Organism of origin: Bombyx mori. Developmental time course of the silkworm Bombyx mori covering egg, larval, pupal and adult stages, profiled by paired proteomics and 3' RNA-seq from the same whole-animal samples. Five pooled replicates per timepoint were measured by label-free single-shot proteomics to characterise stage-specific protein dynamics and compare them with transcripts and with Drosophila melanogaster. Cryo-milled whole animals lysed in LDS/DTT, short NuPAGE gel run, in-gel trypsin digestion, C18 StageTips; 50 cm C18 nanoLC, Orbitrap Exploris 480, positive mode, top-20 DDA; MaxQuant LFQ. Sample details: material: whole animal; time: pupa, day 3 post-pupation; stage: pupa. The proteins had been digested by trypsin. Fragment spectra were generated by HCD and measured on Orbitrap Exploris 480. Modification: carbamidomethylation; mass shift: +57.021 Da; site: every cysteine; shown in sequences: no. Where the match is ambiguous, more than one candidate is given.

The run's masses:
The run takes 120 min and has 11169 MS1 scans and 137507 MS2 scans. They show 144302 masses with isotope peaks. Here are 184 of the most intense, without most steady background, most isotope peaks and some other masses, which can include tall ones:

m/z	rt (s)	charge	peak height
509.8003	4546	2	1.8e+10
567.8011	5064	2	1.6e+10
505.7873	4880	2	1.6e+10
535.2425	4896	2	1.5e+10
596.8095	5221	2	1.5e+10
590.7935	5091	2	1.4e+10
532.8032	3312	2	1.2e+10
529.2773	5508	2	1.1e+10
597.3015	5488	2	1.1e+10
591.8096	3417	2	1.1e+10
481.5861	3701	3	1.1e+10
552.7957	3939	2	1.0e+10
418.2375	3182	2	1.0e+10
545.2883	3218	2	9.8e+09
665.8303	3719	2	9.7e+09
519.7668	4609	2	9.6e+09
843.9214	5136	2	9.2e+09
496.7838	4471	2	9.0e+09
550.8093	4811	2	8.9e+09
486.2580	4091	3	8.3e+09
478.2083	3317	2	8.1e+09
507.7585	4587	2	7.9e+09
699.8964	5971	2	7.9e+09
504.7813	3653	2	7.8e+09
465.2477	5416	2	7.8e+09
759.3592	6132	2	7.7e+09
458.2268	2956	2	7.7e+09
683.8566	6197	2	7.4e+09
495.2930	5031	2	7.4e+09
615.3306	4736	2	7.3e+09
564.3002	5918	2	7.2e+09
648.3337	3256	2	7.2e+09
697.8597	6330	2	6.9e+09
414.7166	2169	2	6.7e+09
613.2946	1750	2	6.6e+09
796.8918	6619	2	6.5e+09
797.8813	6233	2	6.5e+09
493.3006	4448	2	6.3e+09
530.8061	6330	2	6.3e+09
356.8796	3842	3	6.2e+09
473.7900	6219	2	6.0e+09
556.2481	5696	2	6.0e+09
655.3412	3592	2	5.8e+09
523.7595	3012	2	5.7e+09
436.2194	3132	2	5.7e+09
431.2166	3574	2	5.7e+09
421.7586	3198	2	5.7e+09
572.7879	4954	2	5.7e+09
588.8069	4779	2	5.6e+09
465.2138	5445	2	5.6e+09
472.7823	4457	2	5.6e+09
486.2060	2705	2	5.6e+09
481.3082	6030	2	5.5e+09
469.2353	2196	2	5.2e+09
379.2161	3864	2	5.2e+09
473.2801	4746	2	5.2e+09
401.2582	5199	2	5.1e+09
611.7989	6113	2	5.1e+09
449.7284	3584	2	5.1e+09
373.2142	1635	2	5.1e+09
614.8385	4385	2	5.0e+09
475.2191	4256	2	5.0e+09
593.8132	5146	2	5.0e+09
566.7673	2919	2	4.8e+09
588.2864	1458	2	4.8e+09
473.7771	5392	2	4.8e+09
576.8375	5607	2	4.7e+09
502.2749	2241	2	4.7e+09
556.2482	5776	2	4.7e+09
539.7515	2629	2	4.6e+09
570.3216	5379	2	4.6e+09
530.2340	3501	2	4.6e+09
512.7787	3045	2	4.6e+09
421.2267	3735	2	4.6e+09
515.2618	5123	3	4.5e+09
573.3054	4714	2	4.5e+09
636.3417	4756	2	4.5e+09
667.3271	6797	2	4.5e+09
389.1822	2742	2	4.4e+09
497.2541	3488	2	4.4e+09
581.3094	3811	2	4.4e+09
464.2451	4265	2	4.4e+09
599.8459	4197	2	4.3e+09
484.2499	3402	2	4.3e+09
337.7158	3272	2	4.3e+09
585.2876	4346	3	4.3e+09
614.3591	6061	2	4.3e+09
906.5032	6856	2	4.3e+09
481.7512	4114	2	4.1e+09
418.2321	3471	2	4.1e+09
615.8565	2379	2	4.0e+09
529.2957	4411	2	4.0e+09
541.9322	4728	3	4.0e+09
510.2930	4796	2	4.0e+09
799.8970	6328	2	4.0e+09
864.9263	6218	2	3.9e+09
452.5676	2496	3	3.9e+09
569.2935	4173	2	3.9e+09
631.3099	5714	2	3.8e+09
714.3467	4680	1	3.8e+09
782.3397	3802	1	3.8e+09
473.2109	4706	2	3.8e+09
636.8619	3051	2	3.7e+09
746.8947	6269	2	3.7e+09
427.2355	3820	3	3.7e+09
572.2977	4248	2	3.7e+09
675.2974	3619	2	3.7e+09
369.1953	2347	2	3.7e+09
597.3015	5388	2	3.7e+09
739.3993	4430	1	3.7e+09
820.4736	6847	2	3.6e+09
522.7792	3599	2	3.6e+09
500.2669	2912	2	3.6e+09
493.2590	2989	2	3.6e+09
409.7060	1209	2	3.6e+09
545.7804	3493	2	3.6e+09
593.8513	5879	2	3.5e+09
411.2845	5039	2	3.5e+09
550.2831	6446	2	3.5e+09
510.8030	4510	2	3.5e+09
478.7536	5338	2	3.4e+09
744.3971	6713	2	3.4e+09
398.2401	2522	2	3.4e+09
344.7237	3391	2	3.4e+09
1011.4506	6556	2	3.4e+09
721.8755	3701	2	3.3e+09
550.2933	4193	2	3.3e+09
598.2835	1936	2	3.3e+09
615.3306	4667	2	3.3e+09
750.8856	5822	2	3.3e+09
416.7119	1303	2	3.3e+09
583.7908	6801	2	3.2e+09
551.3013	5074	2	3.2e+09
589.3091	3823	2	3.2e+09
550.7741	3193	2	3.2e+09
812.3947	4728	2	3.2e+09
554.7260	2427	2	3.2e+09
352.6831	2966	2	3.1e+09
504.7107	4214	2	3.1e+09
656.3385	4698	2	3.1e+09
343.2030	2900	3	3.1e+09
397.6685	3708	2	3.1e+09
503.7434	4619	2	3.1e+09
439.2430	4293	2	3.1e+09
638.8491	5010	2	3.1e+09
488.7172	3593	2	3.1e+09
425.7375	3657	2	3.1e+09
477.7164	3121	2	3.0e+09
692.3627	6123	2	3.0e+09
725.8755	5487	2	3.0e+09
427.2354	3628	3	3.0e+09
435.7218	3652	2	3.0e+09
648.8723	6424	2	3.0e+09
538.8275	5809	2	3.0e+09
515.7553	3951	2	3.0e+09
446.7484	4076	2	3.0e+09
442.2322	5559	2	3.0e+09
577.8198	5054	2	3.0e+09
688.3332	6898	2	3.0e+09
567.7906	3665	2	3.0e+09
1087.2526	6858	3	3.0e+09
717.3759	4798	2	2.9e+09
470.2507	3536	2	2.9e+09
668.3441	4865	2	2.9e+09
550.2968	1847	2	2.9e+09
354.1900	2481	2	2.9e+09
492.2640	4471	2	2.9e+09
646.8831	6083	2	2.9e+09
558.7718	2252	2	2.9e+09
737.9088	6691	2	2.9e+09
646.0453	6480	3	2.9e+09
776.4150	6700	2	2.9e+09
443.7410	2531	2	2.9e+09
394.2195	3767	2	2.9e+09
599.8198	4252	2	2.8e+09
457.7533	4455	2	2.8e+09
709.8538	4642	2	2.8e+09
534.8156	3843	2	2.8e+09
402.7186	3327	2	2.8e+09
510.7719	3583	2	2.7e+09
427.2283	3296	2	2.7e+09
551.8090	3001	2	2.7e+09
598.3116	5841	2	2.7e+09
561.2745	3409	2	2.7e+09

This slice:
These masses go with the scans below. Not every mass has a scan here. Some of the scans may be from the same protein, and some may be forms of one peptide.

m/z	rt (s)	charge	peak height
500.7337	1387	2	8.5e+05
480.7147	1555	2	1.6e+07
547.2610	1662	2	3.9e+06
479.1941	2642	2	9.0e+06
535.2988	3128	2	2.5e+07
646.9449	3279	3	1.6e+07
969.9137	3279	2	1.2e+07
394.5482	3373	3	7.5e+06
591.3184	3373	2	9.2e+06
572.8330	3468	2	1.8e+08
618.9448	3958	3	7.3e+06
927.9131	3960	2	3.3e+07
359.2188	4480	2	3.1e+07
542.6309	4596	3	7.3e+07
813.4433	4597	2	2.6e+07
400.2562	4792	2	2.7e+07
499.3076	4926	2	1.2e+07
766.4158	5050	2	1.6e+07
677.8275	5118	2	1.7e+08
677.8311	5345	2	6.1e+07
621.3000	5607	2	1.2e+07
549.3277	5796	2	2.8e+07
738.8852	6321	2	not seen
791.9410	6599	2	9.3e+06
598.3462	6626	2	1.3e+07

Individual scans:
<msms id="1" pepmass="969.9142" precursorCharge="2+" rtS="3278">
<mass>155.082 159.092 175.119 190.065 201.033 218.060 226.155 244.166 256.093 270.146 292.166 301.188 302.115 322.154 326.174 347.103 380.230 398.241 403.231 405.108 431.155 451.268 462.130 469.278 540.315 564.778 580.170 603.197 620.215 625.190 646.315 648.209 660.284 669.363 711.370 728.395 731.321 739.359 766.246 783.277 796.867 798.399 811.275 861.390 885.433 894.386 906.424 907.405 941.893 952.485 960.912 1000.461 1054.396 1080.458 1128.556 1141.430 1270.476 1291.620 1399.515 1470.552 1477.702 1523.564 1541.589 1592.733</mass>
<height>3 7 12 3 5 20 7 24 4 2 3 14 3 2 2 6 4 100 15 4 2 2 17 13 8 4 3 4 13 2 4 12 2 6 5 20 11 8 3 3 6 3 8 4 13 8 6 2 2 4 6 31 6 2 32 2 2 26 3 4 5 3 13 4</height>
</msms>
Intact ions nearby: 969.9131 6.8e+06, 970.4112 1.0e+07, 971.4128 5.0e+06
Peptide: GCEDWYKDSEEAAPGPK
Reliability: confident
Matched peaks: {"398.24": "y4", "1128.56": "y11", "1000.46": "y10", "1291.62": "y12", "244.17": "y2", "218.06": "b2", "462.13": "b4", "301.19": "y3", "620.22": "a5", "469.28": "y5", "885.43": "y9", "1541.59": "b13", "648.21": "b5", "811.28": "b6", "540.32": "y6", "739.36": "y13 2+", "226.16": "y2-H2O", "159.09": "W immonium", "1054.40": "b8", "960.91": "precursor-H2O 2+", "796.87": "y14 2+", "347.10": "b3", "669.36": "y7", "1477.70": "y13", "861.39": "y15 2+", "1470.55": "b12", "564.78": "y11 2+", "380.23": "y4-H2O", "646.32": "y12 2+", "405.11": "internal CED", "1592.73": "y14", "783.28": "a6", "302.12": "internal DW", "190.07": "a2", "1399.52": "b11", "798.40": "y8", "292.17": "internal YK", "155.08": "internal PG", "1270.48": "b10", "1141.43": "b9", "431.16": "internal EDW"}

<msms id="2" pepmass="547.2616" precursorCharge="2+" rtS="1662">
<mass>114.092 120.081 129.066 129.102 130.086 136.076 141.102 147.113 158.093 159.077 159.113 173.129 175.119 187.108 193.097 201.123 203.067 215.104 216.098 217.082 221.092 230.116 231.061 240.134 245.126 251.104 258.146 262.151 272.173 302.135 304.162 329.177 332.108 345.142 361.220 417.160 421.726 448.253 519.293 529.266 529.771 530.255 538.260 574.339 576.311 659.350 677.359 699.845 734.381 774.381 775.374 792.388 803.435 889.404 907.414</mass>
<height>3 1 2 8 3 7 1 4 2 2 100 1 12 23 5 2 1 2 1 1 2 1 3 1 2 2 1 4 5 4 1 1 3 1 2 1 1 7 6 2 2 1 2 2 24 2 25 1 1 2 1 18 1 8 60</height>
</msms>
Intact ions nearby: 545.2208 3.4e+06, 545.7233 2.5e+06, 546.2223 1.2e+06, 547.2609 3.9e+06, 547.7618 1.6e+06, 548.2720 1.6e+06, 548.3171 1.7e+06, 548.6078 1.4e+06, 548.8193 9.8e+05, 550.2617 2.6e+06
Peptide: SVDDTGASVSR
Reliability: confident
Matched peaks: {"159.11": "a2", "907.41": "y9", "677.36": "y7", "576.31": "y6", "187.11": "b2", "792.39": "y8", "175.12": "y1", "889.40": "y9-H2O", "448.25": "y4", "519.29": "y5", "302.14": "b3", "262.15": "y2", "231.06": "internal DD", "332.11": "internal DDT", "774.38": "y8-H2O", "361.22": "y3", "538.26": "precursor-H2O 2+", "159.08": "internal TG", "245.13": "y2-NH3", "158.09": "y1-NH3", "215.10": "internal VD", "659.35": "y7-H2O", "129.07": "internal GA", "258.15": "internal ASV", "203.07": "internal DD-CO", "216.10": "internal GAS", "230.12": "internal TGA", "240.13": "internal ASV-H2O", "217.08": "internal DT", "345.14": "internal DTGA", "417.16": "b4"}

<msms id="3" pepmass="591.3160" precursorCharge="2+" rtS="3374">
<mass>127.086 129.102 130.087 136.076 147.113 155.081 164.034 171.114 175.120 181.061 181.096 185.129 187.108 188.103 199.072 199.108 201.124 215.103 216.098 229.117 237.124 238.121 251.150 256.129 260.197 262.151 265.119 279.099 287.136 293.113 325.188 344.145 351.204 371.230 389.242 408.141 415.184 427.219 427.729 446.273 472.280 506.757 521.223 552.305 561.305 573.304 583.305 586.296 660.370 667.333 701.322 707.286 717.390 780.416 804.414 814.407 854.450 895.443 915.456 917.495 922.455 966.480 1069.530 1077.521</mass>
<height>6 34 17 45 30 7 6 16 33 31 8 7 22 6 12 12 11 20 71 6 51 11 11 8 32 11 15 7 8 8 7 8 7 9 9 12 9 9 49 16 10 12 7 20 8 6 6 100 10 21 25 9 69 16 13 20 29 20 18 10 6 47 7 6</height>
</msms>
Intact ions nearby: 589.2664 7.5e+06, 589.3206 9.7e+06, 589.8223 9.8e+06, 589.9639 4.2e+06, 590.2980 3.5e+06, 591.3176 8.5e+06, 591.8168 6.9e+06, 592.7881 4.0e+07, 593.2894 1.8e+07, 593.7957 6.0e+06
Peptide: DVLHGVDTAVR
Reliability: confident
Matched peaks: {"717.39": "y7", "427.73": "y8 2+", "175.12": "y1", "854.45": "y8", "187.11": "a2", "215.10": "b2", "446.27": "y4", "660.37": "y6", "561.31": "y5"}
Further peaks fit a co-eluting peptide: SQADIDYELK (2+), giving y1 147.11, b2 216.10, y2 260.20, b3 287.14, y3 389.24, y4 552.31, y5 667.33, y6 780.42, y7 895.44, y8 966.48

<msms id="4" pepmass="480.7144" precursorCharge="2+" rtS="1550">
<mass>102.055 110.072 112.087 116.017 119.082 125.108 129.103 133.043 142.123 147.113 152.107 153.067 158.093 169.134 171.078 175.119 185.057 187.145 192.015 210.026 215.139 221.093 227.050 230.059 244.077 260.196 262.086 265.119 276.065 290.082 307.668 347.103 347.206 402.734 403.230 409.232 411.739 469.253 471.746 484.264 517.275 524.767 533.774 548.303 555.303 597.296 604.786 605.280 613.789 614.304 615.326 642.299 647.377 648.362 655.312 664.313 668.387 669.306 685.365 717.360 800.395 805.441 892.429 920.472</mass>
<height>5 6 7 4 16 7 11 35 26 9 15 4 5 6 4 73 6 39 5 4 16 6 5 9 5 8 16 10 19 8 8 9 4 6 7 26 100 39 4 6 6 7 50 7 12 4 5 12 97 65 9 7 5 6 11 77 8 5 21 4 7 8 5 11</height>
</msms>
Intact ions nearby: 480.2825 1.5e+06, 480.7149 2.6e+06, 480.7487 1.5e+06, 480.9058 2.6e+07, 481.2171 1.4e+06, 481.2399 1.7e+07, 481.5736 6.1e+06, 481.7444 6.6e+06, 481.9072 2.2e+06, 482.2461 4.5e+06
Peptide: CDAPENVR
Reliability: confident
Matched peaks: {"175.12": "y1", "133.04": "a1", "685.37": "y6", "276.07": "b2", "347.10": "b3", "307.67": "y5 2+", "112.09": "R-NH3 immonium", "800.40": "y7", "517.28": "y4", "102.06": "E immonium", "158.09": "y1-NH3", "597.30": "y5-NH3"}

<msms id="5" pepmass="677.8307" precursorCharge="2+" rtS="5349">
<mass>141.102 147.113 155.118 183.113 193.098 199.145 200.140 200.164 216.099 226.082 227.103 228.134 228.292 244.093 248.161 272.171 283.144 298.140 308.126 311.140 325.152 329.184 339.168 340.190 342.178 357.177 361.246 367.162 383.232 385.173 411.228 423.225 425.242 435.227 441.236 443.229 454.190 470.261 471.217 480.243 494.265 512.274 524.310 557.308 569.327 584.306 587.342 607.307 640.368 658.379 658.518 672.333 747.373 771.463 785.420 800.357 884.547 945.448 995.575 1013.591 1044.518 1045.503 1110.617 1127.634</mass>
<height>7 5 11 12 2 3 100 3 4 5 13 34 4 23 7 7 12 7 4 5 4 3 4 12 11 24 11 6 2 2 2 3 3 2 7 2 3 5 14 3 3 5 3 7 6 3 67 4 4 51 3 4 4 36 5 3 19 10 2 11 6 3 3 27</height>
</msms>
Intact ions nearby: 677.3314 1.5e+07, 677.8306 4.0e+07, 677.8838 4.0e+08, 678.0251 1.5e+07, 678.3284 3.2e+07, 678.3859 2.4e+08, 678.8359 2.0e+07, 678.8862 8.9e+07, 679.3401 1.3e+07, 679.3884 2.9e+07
Peptide: FYVCLN[+0.9840]GVEPR
Reliability: leaning
Matched peaks: {"283.14": "a2", "945.45": "y8", "557.31": "y5", "272.17": "y2", "1044.52": "y9", "311.14": "b2", "785.42": "y7", "672.33": "y6"}

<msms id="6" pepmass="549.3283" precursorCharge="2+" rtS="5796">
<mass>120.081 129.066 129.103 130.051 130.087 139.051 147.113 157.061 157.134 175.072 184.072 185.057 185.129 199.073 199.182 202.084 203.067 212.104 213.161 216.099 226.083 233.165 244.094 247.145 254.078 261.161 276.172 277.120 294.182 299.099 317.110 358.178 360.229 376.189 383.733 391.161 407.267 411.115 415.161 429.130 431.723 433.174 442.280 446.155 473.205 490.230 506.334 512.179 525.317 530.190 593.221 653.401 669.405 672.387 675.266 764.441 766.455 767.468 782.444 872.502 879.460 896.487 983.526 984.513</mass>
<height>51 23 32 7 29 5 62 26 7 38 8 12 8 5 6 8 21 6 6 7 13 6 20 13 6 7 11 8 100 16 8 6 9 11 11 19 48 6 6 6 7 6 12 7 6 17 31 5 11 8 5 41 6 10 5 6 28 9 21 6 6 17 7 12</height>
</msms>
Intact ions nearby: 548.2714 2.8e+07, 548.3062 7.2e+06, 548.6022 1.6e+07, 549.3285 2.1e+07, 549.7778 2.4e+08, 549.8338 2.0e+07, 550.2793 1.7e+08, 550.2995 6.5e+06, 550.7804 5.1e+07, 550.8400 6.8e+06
Peptide: ALFPNLPAVR
Reliability: tentative
Matched peaks: {"120.08": "F immonium", "766.46": "y7", "896.49": "y8-NH3", "442.28": "y4", "383.73": "y7 2+", "185.13": "b2", "157.13": "a2", "669.41": "y6"}

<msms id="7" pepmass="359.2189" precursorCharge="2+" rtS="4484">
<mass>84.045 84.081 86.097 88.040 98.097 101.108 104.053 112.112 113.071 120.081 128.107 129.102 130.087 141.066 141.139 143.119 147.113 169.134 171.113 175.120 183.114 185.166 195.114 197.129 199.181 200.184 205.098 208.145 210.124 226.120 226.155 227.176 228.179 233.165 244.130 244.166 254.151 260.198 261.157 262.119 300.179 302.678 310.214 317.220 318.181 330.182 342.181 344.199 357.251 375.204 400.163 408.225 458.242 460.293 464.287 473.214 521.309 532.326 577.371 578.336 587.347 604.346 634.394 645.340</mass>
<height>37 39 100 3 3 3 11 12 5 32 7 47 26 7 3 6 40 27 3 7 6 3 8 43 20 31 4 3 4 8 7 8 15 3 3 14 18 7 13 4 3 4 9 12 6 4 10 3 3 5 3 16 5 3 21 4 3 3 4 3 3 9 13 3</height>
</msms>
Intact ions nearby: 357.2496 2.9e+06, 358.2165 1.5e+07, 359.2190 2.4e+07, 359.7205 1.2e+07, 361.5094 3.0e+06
Peptide: GNTKGIK
Reliability: doubtful
Not ruled out: KNSAGLK (doubtful)
The fragments do not clearly separate these candidates.
Matched peaks (top candidate): {"86.10": "L/I immonium", "129.10": "y1-H2O", "147.11": "y1", "84.08": "K-NH3 immonium", "130.09": "y1-NH3", "317.22": "y3", "260.20": "y2", "458.24": "b5", "101.11": "K immonium"}

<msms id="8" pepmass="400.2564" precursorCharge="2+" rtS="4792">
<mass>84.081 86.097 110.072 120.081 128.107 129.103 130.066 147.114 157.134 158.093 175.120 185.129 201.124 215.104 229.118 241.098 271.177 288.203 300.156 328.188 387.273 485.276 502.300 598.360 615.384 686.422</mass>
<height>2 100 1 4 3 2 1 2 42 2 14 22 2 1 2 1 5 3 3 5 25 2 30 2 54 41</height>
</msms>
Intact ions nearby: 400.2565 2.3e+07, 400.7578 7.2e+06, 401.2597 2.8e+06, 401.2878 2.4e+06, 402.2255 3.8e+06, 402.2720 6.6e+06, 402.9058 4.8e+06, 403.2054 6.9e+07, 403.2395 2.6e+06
Peptide: LALDVLR
Reliability: confident
Matched peaks: {"86.10": "L/I immonium", "615.38": "y5", "157.13": "a2", "686.42": "y6", "502.30": "y4", "387.27": "y3", "185.13": "b2", "175.12": "y1", "271.18": "y2-NH3", "328.19": "internal LDV", "288.20": "y2", "300.16": "internal ALD", "229.12": "internal LD", "158.09": "y1-NH3", "201.12": "internal LD-CO", "485.28": "y4-NH3", "598.36": "y5-NH3", "215.10": "internal DV"}

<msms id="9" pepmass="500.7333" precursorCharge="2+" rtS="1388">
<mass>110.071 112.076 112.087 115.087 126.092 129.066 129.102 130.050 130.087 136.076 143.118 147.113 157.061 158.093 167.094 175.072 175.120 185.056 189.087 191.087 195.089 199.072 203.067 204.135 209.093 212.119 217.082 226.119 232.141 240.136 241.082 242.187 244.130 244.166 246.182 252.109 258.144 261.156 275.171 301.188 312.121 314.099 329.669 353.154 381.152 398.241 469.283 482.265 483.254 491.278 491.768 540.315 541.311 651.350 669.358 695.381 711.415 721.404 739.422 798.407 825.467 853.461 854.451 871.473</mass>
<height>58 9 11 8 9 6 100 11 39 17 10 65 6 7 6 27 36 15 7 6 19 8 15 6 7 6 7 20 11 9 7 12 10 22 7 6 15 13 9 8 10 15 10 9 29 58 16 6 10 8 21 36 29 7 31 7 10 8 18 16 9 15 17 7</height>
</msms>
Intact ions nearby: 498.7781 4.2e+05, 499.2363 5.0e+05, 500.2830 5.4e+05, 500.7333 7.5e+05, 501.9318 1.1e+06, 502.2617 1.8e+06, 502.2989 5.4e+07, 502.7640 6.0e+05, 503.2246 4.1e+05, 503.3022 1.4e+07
Relative to scan 1, the neutral mass is about 938.36 Da lighter. Recurring here: scan 1's y2, y3, y4, y5, y6, y7 and y8. Shifted by that mass: that scan's b9 to 203.07 (b2 here).
Peptide: DSEEAAPGPK
Reliability: confident
Matched peaks: {"129.10": "y1-H2O", "147.11": "y1", "398.24": "y4", "130.09": "y1-NH3", "540.32": "y6", "669.36": "y7", "175.07": "a2", "244.17": "y2", "226.12": "internal APG", "469.28": "y5", "798.41": "y8", "203.07": "b2", "314.10": "b3-H2O", "185.06": "b2-H2O", "240.14": "internal AAP", "301.19": "y3", "651.35": "y7-H2O"}

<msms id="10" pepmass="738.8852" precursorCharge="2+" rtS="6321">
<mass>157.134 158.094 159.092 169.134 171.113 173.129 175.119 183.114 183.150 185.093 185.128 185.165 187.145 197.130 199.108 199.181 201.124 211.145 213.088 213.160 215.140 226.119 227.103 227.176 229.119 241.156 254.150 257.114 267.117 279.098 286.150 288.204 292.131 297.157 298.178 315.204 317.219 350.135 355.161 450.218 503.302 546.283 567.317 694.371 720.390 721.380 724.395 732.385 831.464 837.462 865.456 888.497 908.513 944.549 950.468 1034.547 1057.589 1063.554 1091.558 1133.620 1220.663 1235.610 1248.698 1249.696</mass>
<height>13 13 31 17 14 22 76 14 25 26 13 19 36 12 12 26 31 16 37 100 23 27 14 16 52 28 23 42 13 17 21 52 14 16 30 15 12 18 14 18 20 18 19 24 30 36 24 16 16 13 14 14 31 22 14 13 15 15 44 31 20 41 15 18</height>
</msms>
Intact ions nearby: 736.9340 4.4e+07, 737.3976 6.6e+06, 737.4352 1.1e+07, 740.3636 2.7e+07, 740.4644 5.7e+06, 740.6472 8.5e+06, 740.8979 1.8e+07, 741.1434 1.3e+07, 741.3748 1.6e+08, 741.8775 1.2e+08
Peptide: none found

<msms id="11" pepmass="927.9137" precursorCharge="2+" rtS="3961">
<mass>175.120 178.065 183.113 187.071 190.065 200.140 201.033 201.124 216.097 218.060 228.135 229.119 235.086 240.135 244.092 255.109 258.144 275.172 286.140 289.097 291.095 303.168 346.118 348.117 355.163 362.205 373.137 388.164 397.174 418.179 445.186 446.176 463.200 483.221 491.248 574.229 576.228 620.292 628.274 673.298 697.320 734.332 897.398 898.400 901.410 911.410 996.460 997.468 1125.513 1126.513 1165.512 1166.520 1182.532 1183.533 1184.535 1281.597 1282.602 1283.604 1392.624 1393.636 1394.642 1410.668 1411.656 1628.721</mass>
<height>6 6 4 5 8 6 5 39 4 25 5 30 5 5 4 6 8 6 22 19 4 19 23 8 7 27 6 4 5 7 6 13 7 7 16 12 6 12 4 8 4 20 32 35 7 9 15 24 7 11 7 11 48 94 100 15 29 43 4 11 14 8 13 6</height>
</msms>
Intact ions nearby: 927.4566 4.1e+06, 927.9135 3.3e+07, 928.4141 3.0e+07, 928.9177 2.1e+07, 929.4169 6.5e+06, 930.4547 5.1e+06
Peptide: DLGCQVGEVYNEESQK
Reliability: confident
Matched peaks: {"1182.53": "y10", "201.12": "a2", "898.40": "y7 isotope", "897.40": "y7", "229.12": "b2", "362.21": "y3", "346.12": "internal GCQ", "286.14": "b3", "734.33": "y6", "491.25": "y4", "1281.60": "y11", "996.46": "y8", "446.18": "b4", "620.29": "y5", "574.23": "b5", "673.30": "b6", "258.14": "a3", "1125.51": "y9", "1165.51": "y10-NH3", "418.18": "a4", "275.17": "y2", "373.14": "internal NEE", "445.19": "internal GCQV", "388.16": "internal CQV", "1392.62": "y12-NH3"}

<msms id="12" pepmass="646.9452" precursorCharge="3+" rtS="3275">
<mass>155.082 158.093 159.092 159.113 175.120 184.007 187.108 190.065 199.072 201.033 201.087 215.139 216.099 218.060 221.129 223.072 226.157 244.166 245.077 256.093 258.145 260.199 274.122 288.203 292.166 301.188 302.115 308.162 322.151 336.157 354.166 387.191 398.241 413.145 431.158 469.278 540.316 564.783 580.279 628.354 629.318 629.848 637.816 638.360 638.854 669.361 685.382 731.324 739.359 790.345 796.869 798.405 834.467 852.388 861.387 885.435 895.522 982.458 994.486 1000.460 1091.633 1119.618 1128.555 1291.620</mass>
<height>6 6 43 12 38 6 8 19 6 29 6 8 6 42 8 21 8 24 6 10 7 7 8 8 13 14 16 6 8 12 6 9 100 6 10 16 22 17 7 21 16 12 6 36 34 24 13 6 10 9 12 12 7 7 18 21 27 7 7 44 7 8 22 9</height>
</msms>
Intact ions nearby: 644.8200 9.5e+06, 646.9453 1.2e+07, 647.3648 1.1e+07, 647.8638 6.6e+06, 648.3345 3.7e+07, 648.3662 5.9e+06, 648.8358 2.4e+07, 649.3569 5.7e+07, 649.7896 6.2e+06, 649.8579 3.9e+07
The same neutral mass as scan 1, at another charge and at about the same time. Shared peaks include that scan's y9, y10, y11, y11 2+, y12, y13 2+, y14 2+ and y15 2+.
Peptide: GCEDWYKDSEEAAPGPK
Reliability: confident
Matched peaks: {"398.24": "y4", "1000.46": "y10", "159.09": "W immonium", "218.06": "b2", "669.36": "y7", "244.17": "y2", "1128.56": "y11", "540.32": "y6", "885.44": "y9", "190.07": "a2", "861.39": "y15 2+", "564.78": "y11 2+", "469.28": "y5", "302.12": "internal DW", "301.19": "y3", "292.17": "internal YK", "796.87": "y14 2+", "798.41": "y8", "431.16": "internal EDW", "739.36": "y13 2+", "1291.62": "y12", "226.16": "y2-H2O", "852.39": "y15-H2O 2+", "982.46": "y10-H2O", "413.15": "internal EDW-H2O", "245.08": "internal ED", "201.09": "internal EA", "155.08": "internal PG"}

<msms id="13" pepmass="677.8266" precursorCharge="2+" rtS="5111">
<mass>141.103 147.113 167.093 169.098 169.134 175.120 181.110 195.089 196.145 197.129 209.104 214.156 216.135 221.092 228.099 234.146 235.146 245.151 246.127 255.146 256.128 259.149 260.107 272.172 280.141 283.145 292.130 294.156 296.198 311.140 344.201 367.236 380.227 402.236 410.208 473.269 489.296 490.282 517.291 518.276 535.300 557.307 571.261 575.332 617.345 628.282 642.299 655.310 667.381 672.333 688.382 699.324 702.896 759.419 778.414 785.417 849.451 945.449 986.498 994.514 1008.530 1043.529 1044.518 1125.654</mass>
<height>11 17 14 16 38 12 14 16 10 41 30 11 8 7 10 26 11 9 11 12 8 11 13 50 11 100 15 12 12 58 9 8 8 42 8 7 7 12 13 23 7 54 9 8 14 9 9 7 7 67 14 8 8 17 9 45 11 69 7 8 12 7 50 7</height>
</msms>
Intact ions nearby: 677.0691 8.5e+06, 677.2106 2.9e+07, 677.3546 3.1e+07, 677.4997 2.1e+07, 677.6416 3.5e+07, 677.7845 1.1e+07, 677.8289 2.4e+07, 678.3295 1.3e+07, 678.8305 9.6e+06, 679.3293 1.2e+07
Peptide: FYVCLN[+0.9840]GVEPR
Reliability: confident
Matched peaks: {"283.15": "a2", "945.45": "y8", "672.33": "y6", "311.14": "b2", "557.31": "y5", "272.17": "y2", "1044.52": "y9", "785.42": "y7", "260.11": "internal VC", "255.15": "y2-NH3", "175.12": "y1", "410.21": "b3", "655.31": "y6-NH3"}

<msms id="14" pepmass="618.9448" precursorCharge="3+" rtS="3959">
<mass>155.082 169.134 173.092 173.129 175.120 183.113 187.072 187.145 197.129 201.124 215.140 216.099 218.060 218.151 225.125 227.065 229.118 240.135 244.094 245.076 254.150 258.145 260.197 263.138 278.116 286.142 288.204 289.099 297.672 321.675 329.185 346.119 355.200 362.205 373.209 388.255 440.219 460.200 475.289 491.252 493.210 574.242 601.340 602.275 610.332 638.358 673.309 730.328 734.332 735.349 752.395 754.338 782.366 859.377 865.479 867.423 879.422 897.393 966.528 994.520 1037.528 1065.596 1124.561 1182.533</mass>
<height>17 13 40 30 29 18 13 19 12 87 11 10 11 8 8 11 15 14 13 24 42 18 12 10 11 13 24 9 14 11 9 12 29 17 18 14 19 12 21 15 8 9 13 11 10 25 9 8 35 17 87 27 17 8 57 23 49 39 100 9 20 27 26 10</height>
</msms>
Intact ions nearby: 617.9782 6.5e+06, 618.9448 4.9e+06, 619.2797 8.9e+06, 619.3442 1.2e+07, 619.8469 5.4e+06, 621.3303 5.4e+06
Same neutral mass as scan 11, in a different charge state and at about the same time. Shared peaks include that scan's b3, b5, b6, y3, y4, y6, y7 and y10.
Peptide: DLGCQVGEVYNEESQK
Reliability: confident
Matched peaks: {"201.12": "a2", "173.09": "y3-NH3 2+", "897.39": "y7", "734.33": "y6", "258.15": "a3", "362.21": "y3", "229.12": "b2", "491.25": "y4", "286.14": "b3", "346.12": "internal GCQ", "602.28": "y5-H2O", "1182.53": "y10", "673.31": "b6", "574.24": "b5", "730.33": "b7", "859.38": "b8"}

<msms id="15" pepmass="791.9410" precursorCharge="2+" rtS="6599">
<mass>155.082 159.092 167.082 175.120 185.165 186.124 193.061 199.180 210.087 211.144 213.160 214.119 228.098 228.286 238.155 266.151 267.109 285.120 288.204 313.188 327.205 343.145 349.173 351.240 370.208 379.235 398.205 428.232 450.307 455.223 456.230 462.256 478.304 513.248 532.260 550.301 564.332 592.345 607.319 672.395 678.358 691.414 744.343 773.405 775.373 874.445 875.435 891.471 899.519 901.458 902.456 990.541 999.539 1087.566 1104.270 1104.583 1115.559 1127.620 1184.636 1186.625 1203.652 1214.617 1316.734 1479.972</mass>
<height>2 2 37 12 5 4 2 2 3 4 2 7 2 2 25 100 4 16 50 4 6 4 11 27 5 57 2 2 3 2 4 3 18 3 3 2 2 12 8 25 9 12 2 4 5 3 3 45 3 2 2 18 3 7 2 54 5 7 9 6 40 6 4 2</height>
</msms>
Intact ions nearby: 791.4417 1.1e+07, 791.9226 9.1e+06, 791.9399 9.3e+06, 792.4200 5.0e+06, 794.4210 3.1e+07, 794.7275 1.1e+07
Peptide: unidentified

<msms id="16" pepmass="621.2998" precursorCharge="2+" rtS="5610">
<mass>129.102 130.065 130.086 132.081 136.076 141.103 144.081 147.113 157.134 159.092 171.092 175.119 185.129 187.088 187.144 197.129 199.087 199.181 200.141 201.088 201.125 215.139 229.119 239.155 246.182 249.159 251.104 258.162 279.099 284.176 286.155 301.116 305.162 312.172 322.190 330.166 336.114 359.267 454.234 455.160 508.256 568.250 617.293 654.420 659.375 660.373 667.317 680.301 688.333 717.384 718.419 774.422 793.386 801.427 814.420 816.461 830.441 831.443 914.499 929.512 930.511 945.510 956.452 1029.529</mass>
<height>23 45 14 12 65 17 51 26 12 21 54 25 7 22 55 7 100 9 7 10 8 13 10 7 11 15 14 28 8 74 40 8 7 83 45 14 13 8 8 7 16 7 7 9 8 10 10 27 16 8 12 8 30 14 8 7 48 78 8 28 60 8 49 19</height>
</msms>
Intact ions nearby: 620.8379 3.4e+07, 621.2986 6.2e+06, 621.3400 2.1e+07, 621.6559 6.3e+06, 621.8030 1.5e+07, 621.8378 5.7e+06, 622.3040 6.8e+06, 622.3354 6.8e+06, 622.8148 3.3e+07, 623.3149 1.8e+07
Peptide: VWYIGDADFR
Reliability: confident
Matched peaks: {"136.08": "Y immonium", "956.45": "y8", "322.19": "y2", "286.16": "b2", "793.39": "y7", "258.16": "a2", "680.30": "y6", "175.12": "y1", "159.09": "W immonium", "508.26": "y4", "305.16": "y2-NH3"}

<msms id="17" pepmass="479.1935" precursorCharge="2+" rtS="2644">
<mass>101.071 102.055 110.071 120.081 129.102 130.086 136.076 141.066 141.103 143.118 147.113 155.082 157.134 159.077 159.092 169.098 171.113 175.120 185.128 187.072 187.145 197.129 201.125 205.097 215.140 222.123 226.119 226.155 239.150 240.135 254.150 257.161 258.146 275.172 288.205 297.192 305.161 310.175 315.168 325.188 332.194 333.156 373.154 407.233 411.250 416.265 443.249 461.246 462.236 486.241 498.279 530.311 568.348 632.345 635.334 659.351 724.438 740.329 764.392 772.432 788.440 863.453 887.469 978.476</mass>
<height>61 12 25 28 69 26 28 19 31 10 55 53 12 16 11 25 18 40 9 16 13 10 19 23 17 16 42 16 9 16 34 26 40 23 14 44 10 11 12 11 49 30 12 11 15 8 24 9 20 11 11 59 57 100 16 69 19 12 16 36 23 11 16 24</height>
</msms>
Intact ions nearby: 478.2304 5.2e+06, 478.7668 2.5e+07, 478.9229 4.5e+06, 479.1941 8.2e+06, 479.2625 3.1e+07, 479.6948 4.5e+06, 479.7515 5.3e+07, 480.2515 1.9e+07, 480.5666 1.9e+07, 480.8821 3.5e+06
Peptide: GCEDWYK
Reliability: tentative
Matched peaks: {"129.10": "y1-H2O", "147.11": "y1", "136.08": "Y immonium", "130.09": "y1-NH3", "102.06": "E immonium", "740.33": "y5", "159.09": "W immonium", "310.18": "y2"}
Further peaks fit a co-eluting peptide: LGATIDVEHSHVR (3+), giving b2 171.11, y1 175.12, y4 498.28, y5 635.33, y7 863.45, y8 978.48

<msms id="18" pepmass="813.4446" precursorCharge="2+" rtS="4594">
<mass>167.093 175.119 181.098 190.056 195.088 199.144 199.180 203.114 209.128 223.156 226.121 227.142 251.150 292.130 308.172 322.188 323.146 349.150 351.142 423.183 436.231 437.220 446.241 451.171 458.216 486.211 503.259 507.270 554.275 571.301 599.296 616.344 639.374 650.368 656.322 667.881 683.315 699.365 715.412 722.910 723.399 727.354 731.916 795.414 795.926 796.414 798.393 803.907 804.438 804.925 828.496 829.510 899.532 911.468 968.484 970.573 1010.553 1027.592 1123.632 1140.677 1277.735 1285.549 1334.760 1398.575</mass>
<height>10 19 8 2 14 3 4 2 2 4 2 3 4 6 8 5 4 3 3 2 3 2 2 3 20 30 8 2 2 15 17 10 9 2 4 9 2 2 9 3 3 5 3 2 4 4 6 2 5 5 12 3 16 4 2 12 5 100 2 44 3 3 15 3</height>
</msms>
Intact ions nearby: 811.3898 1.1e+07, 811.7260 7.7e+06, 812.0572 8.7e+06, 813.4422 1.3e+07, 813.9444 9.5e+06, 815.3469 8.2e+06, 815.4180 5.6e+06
Peptide: YQGHIGAALVLGGVDR
Reliability: confident
Matched peaks: {"1027.59": "y11", "1140.68": "y12", "486.21": "b4", "458.22": "a4", "175.12": "y1", "599.30": "b5", "899.53": "y9", "1334.76": "y14", "571.30": "a5", "195.09": "internal GH", "970.57": "y10", "828.50": "y8", "167.09": "internal GH-CO", "616.34": "y6", "639.37": "y13 2+", "667.88": "y14 2+", "715.41": "y7", "503.26": "y5", "308.17": "internal GHI", "292.13": "b2", "798.39": "b8", "727.35": "b7", "804.93": "precursor-NH3 2+", "1010.55": "b10", "804.44": "precursor-H2O 2+", "223.16": "internal HI-CO", "911.47": "b9", "251.15": "internal HI", "656.32": "b6", "323.15": "internal QGH", "723.40": "y15-NH3 2+", "436.23": "internal QGHI", "731.92": "y15 2+", "349.15": "b3", "1277.74": "y13", "722.91": "y15-H2O 2+", "1123.63": "b11", "699.37": "a7", "446.24": "y4"}

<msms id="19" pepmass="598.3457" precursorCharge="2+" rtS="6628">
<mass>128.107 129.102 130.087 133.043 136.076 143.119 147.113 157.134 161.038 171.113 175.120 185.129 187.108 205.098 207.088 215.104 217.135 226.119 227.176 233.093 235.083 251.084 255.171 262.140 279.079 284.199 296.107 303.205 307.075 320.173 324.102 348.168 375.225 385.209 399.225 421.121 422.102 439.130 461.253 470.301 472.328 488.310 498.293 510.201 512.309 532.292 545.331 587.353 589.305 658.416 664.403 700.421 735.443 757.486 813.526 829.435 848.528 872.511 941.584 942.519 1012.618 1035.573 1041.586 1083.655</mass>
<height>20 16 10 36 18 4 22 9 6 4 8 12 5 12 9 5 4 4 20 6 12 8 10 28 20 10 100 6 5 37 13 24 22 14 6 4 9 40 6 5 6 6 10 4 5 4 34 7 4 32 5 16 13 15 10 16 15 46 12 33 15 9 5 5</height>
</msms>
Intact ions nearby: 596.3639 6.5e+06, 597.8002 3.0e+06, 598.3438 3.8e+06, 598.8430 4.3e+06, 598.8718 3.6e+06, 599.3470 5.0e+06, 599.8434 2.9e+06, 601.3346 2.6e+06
Peptide: unknown

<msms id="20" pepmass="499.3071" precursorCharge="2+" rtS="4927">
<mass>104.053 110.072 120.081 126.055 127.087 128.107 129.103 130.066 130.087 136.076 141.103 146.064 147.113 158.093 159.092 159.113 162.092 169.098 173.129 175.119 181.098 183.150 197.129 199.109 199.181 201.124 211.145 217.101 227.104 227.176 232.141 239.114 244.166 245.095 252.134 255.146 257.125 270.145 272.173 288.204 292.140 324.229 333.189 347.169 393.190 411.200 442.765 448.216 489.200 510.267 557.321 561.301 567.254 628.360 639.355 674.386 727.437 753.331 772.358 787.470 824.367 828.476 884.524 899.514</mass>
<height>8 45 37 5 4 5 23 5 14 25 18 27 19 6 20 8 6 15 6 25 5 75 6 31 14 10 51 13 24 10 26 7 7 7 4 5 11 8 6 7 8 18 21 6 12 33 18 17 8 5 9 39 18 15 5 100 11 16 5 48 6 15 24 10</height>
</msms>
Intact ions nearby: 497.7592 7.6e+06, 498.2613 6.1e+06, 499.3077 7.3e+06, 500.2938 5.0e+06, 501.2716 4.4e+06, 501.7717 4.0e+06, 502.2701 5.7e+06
Peptide: IPILIDASR
Reliability: confident
Matched peaks: {"674.39": "y6", "183.15": "a2", "211.15": "b2", "787.47": "y7", "561.30": "y5", "175.12": "y1", "884.52": "y8", "333.19": "y3", "442.77": "y8 2+", "324.23": "b3", "448.22": "y4", "158.09": "y1-NH3"}

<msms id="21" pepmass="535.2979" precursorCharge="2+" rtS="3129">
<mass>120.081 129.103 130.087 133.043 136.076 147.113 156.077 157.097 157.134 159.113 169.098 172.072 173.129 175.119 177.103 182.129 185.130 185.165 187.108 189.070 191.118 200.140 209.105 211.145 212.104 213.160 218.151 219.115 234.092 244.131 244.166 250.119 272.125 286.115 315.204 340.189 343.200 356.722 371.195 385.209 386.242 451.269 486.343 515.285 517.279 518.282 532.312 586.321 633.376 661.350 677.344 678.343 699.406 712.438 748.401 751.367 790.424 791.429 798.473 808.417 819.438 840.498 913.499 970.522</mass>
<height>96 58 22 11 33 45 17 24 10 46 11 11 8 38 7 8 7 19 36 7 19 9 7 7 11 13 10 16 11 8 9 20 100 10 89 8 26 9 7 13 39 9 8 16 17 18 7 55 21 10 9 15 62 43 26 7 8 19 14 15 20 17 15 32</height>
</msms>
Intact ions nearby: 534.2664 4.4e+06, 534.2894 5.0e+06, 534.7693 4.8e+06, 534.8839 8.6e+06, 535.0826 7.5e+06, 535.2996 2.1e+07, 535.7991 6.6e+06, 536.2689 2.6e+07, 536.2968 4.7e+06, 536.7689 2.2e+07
Peptide: VGDVLAEAPAK
Reliability: confident
Matched peaks: {"272.13": "b3", "315.20": "y3", "699.41": "y7", "129.10": "a2", "586.32": "y6", "147.11": "y1", "386.24": "y4", "970.52": "y10", "343.20": "a4", "157.10": "b2", "130.09": "y1-NH3", "185.17": "internal VL-CO", "515.29": "y5", "913.50": "y9", "798.47": "y8", "385.21": "internal GDVL", "213.16": "internal VL", "169.10": "internal AP", "157.13": "internal LA-CO", "218.15": "y2", "200.14": "y2-H2O", "244.13": "a3", "371.20": "b4", "185.13": "internal LA"}

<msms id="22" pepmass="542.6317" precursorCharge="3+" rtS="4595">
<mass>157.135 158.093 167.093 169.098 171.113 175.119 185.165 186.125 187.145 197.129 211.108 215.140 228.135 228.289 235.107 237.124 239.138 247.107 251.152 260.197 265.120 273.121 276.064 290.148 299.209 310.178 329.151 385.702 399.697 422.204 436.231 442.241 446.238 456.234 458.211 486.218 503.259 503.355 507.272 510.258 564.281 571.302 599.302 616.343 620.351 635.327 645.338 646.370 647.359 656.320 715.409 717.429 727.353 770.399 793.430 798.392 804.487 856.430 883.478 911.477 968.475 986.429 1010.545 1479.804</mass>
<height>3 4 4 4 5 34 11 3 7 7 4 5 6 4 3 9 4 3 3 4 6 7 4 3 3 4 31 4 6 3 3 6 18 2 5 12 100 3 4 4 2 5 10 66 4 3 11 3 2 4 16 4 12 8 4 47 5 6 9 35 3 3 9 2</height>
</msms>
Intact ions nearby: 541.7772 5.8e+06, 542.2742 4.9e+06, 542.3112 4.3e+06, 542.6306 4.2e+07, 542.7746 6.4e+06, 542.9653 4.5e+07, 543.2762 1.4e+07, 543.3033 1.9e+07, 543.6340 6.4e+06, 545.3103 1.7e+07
Same neutral mass as scan 18, at another charge and at about the same time. The peaks in common include scan 18's b8, b9, b10, y1, y4, y5, y6 and y7.
Peptide: YQGHIGAALVLGGVDR
Reliability: confident
Matched peaks: {"503.26": "y5", "616.34": "y6", "798.39": "b8", "911.48": "b9", "175.12": "y1", "446.24": "y4", "715.41": "y7", "727.35": "b7", "486.22": "b4", "599.30": "b5", "883.48": "a9", "1010.55": "b10", "770.40": "a8", "273.12": "y2-NH3", "228.14": "internal LGG", "399.70": "b8 2+", "171.11": "internal IG", "571.30": "a5", "656.32": "b6", "158.09": "y1-NH3", "436.23": "internal QGHI", "290.15": "y2", "251.15": "internal HI", "456.23": "b9 2+"}

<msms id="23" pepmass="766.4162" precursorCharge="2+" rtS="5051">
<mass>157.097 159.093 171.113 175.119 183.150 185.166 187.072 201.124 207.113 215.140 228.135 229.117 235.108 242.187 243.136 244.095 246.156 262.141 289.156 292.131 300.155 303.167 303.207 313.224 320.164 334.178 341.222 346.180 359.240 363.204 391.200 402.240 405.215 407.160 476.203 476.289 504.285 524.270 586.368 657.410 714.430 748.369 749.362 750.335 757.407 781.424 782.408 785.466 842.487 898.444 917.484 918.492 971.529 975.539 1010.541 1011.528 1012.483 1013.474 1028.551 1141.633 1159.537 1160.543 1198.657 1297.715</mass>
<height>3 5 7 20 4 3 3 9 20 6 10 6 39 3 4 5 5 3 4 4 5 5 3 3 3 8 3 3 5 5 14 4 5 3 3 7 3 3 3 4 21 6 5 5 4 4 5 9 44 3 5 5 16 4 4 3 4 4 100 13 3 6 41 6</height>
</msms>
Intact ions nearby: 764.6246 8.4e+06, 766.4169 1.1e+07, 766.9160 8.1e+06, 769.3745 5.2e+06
Peptide: YAVGIGEGAGANILAR
Reliability: confident
Matched peaks: {"1028.55": "y11", "842.49": "y9", "1198.66": "y13", "235.11": "b2", "714.43": "y7", "207.11": "a2", "175.12": "y1", "971.53": "y10", "391.20": "b4", "1141.63": "y12", "228.14": "internal NI", "785.47": "y8", "334.18": "b3", "476.29": "a5", "171.11": "internal AV", "1297.72": "y14", "244.10": "internal GEG", "246.16": "y2", "359.24": "y3", "363.20": "a4", "300.16": "internal IGE", "757.41": "precursor-H2O 2+", "1010.54": "y11-H2O", "657.41": "y6", "586.37": "y5", "187.07": "internal GE", "1011.53": "y11-NH3", "341.22": "internal NIL", "504.29": "b5", "157.10": "internal VG"}

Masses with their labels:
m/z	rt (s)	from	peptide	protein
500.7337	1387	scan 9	DSEEAAPGPK	Chitin-binding type-2 domain-containing protein (A0A8R2AIH9)
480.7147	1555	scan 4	CDAPENVR	Chitin-binding type-2 domain-containing protein (A0A8R2AIH9)
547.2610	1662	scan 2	SVDDTGASVSR	Rho guanine nucleotide exchange factor 11 (A0A8R2R2V6)
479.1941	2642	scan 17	GCEDWYK (uncertain)	Chitin-binding type-2 domain-containing protein (A0A8R2AIH9), if the peptide is right
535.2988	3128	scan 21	VGDVLAEAPAK	N-myc downstream regulated (A0A8R2M762)
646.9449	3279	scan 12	GCEDWYKDSEEAAPGPK	Chitin-binding type-2 domain-containing protein (A0A8R2AIH9)
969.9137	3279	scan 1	GCEDWYKDSEEAAPGPK	Chitin-binding type-2 domain-containing protein (A0A8R2AIH9)
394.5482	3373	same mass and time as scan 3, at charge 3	DVLHGVDTAVR	Rho guanine nucleotide exchange factor 11 (A0A8R2R2V6)
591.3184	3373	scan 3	DVLHGVDTAVR	Rho guanine nucleotide exchange factor 11 (A0A8R2R2V6)
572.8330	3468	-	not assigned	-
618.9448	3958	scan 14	DLGCQVGEVYNEESQK	Chitin-binding type-2 domain-containing protein (A0A8R2AIH9)
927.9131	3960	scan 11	DLGCQVGEVYNEESQK	Chitin-binding type-2 domain-containing protein (A0A8R2AIH9)
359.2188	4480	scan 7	GNTKGIK (only a guess)	-
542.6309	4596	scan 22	YQGHIGAALVLGGVDR	Proteasome subunit beta (Q1HPQ9)
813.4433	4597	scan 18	YQGHIGAALVLGGVDR	Proteasome subunit beta (Q1HPQ9)
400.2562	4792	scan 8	LALDVLR	Rho guanine nucleotide exchange factor 11 (A0A8R2R2V6)
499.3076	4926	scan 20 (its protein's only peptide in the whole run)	IPILIDASR	Calponin-homology (CH) domain-containing protein (A0A8R2ALL4) (rests on one peptide)
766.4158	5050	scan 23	YAVGIGEGAGANILAR	N-myc downstream regulated (A0A8R2M762)
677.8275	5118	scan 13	FYVCLN[+0.9840]GVEPR	Chitin-binding type-2 domain-containing protein (A0A8R2AIH9)
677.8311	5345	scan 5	FYVCLN[+0.9840]GVEPR (uncertain)	Chitin-binding type-2 domain-containing protein (A0A8R2AIH9), if the peptide is right
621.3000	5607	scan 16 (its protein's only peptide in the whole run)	VWYIGDADFR	Inositol polyphosphate-related phosphatase domain-containing protein (A0A8R2GAJ1) (rests on one peptide)
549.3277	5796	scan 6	ALFPNLPAVR (uncertain)	Rho guanine nucleotide exchange factor 11 (A0A8R2R2V6), if the peptide is right
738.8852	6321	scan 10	not assigned	-
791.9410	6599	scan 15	not assigned	-
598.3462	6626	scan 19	not assigned	-

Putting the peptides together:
- Scans 1, 4, 9, 11, 12, 13 and 14: 5 peptides of Chitin-binding type-2 domain-containing protein (101739926, A0A8R2AIH9). These scans cover residues 183-234 of its 237 residues. Scans 5 and 17 may belong here too.
- Scans 2, 3 and 8: 3 peptides of Rho guanine nucleotide exchange factor 11 (A0A8R2R2V6). These scans cover residues 1078-1084, 1159-1169 and 1333-1343 of its 1717 residues. Scan 6 may belong here too.
- Scans 21 and 23: 2 peptides of N-myc downstream regulated (A0A8R2M762). These scans cover residues 171-186 and 342-352 of its 411 residues.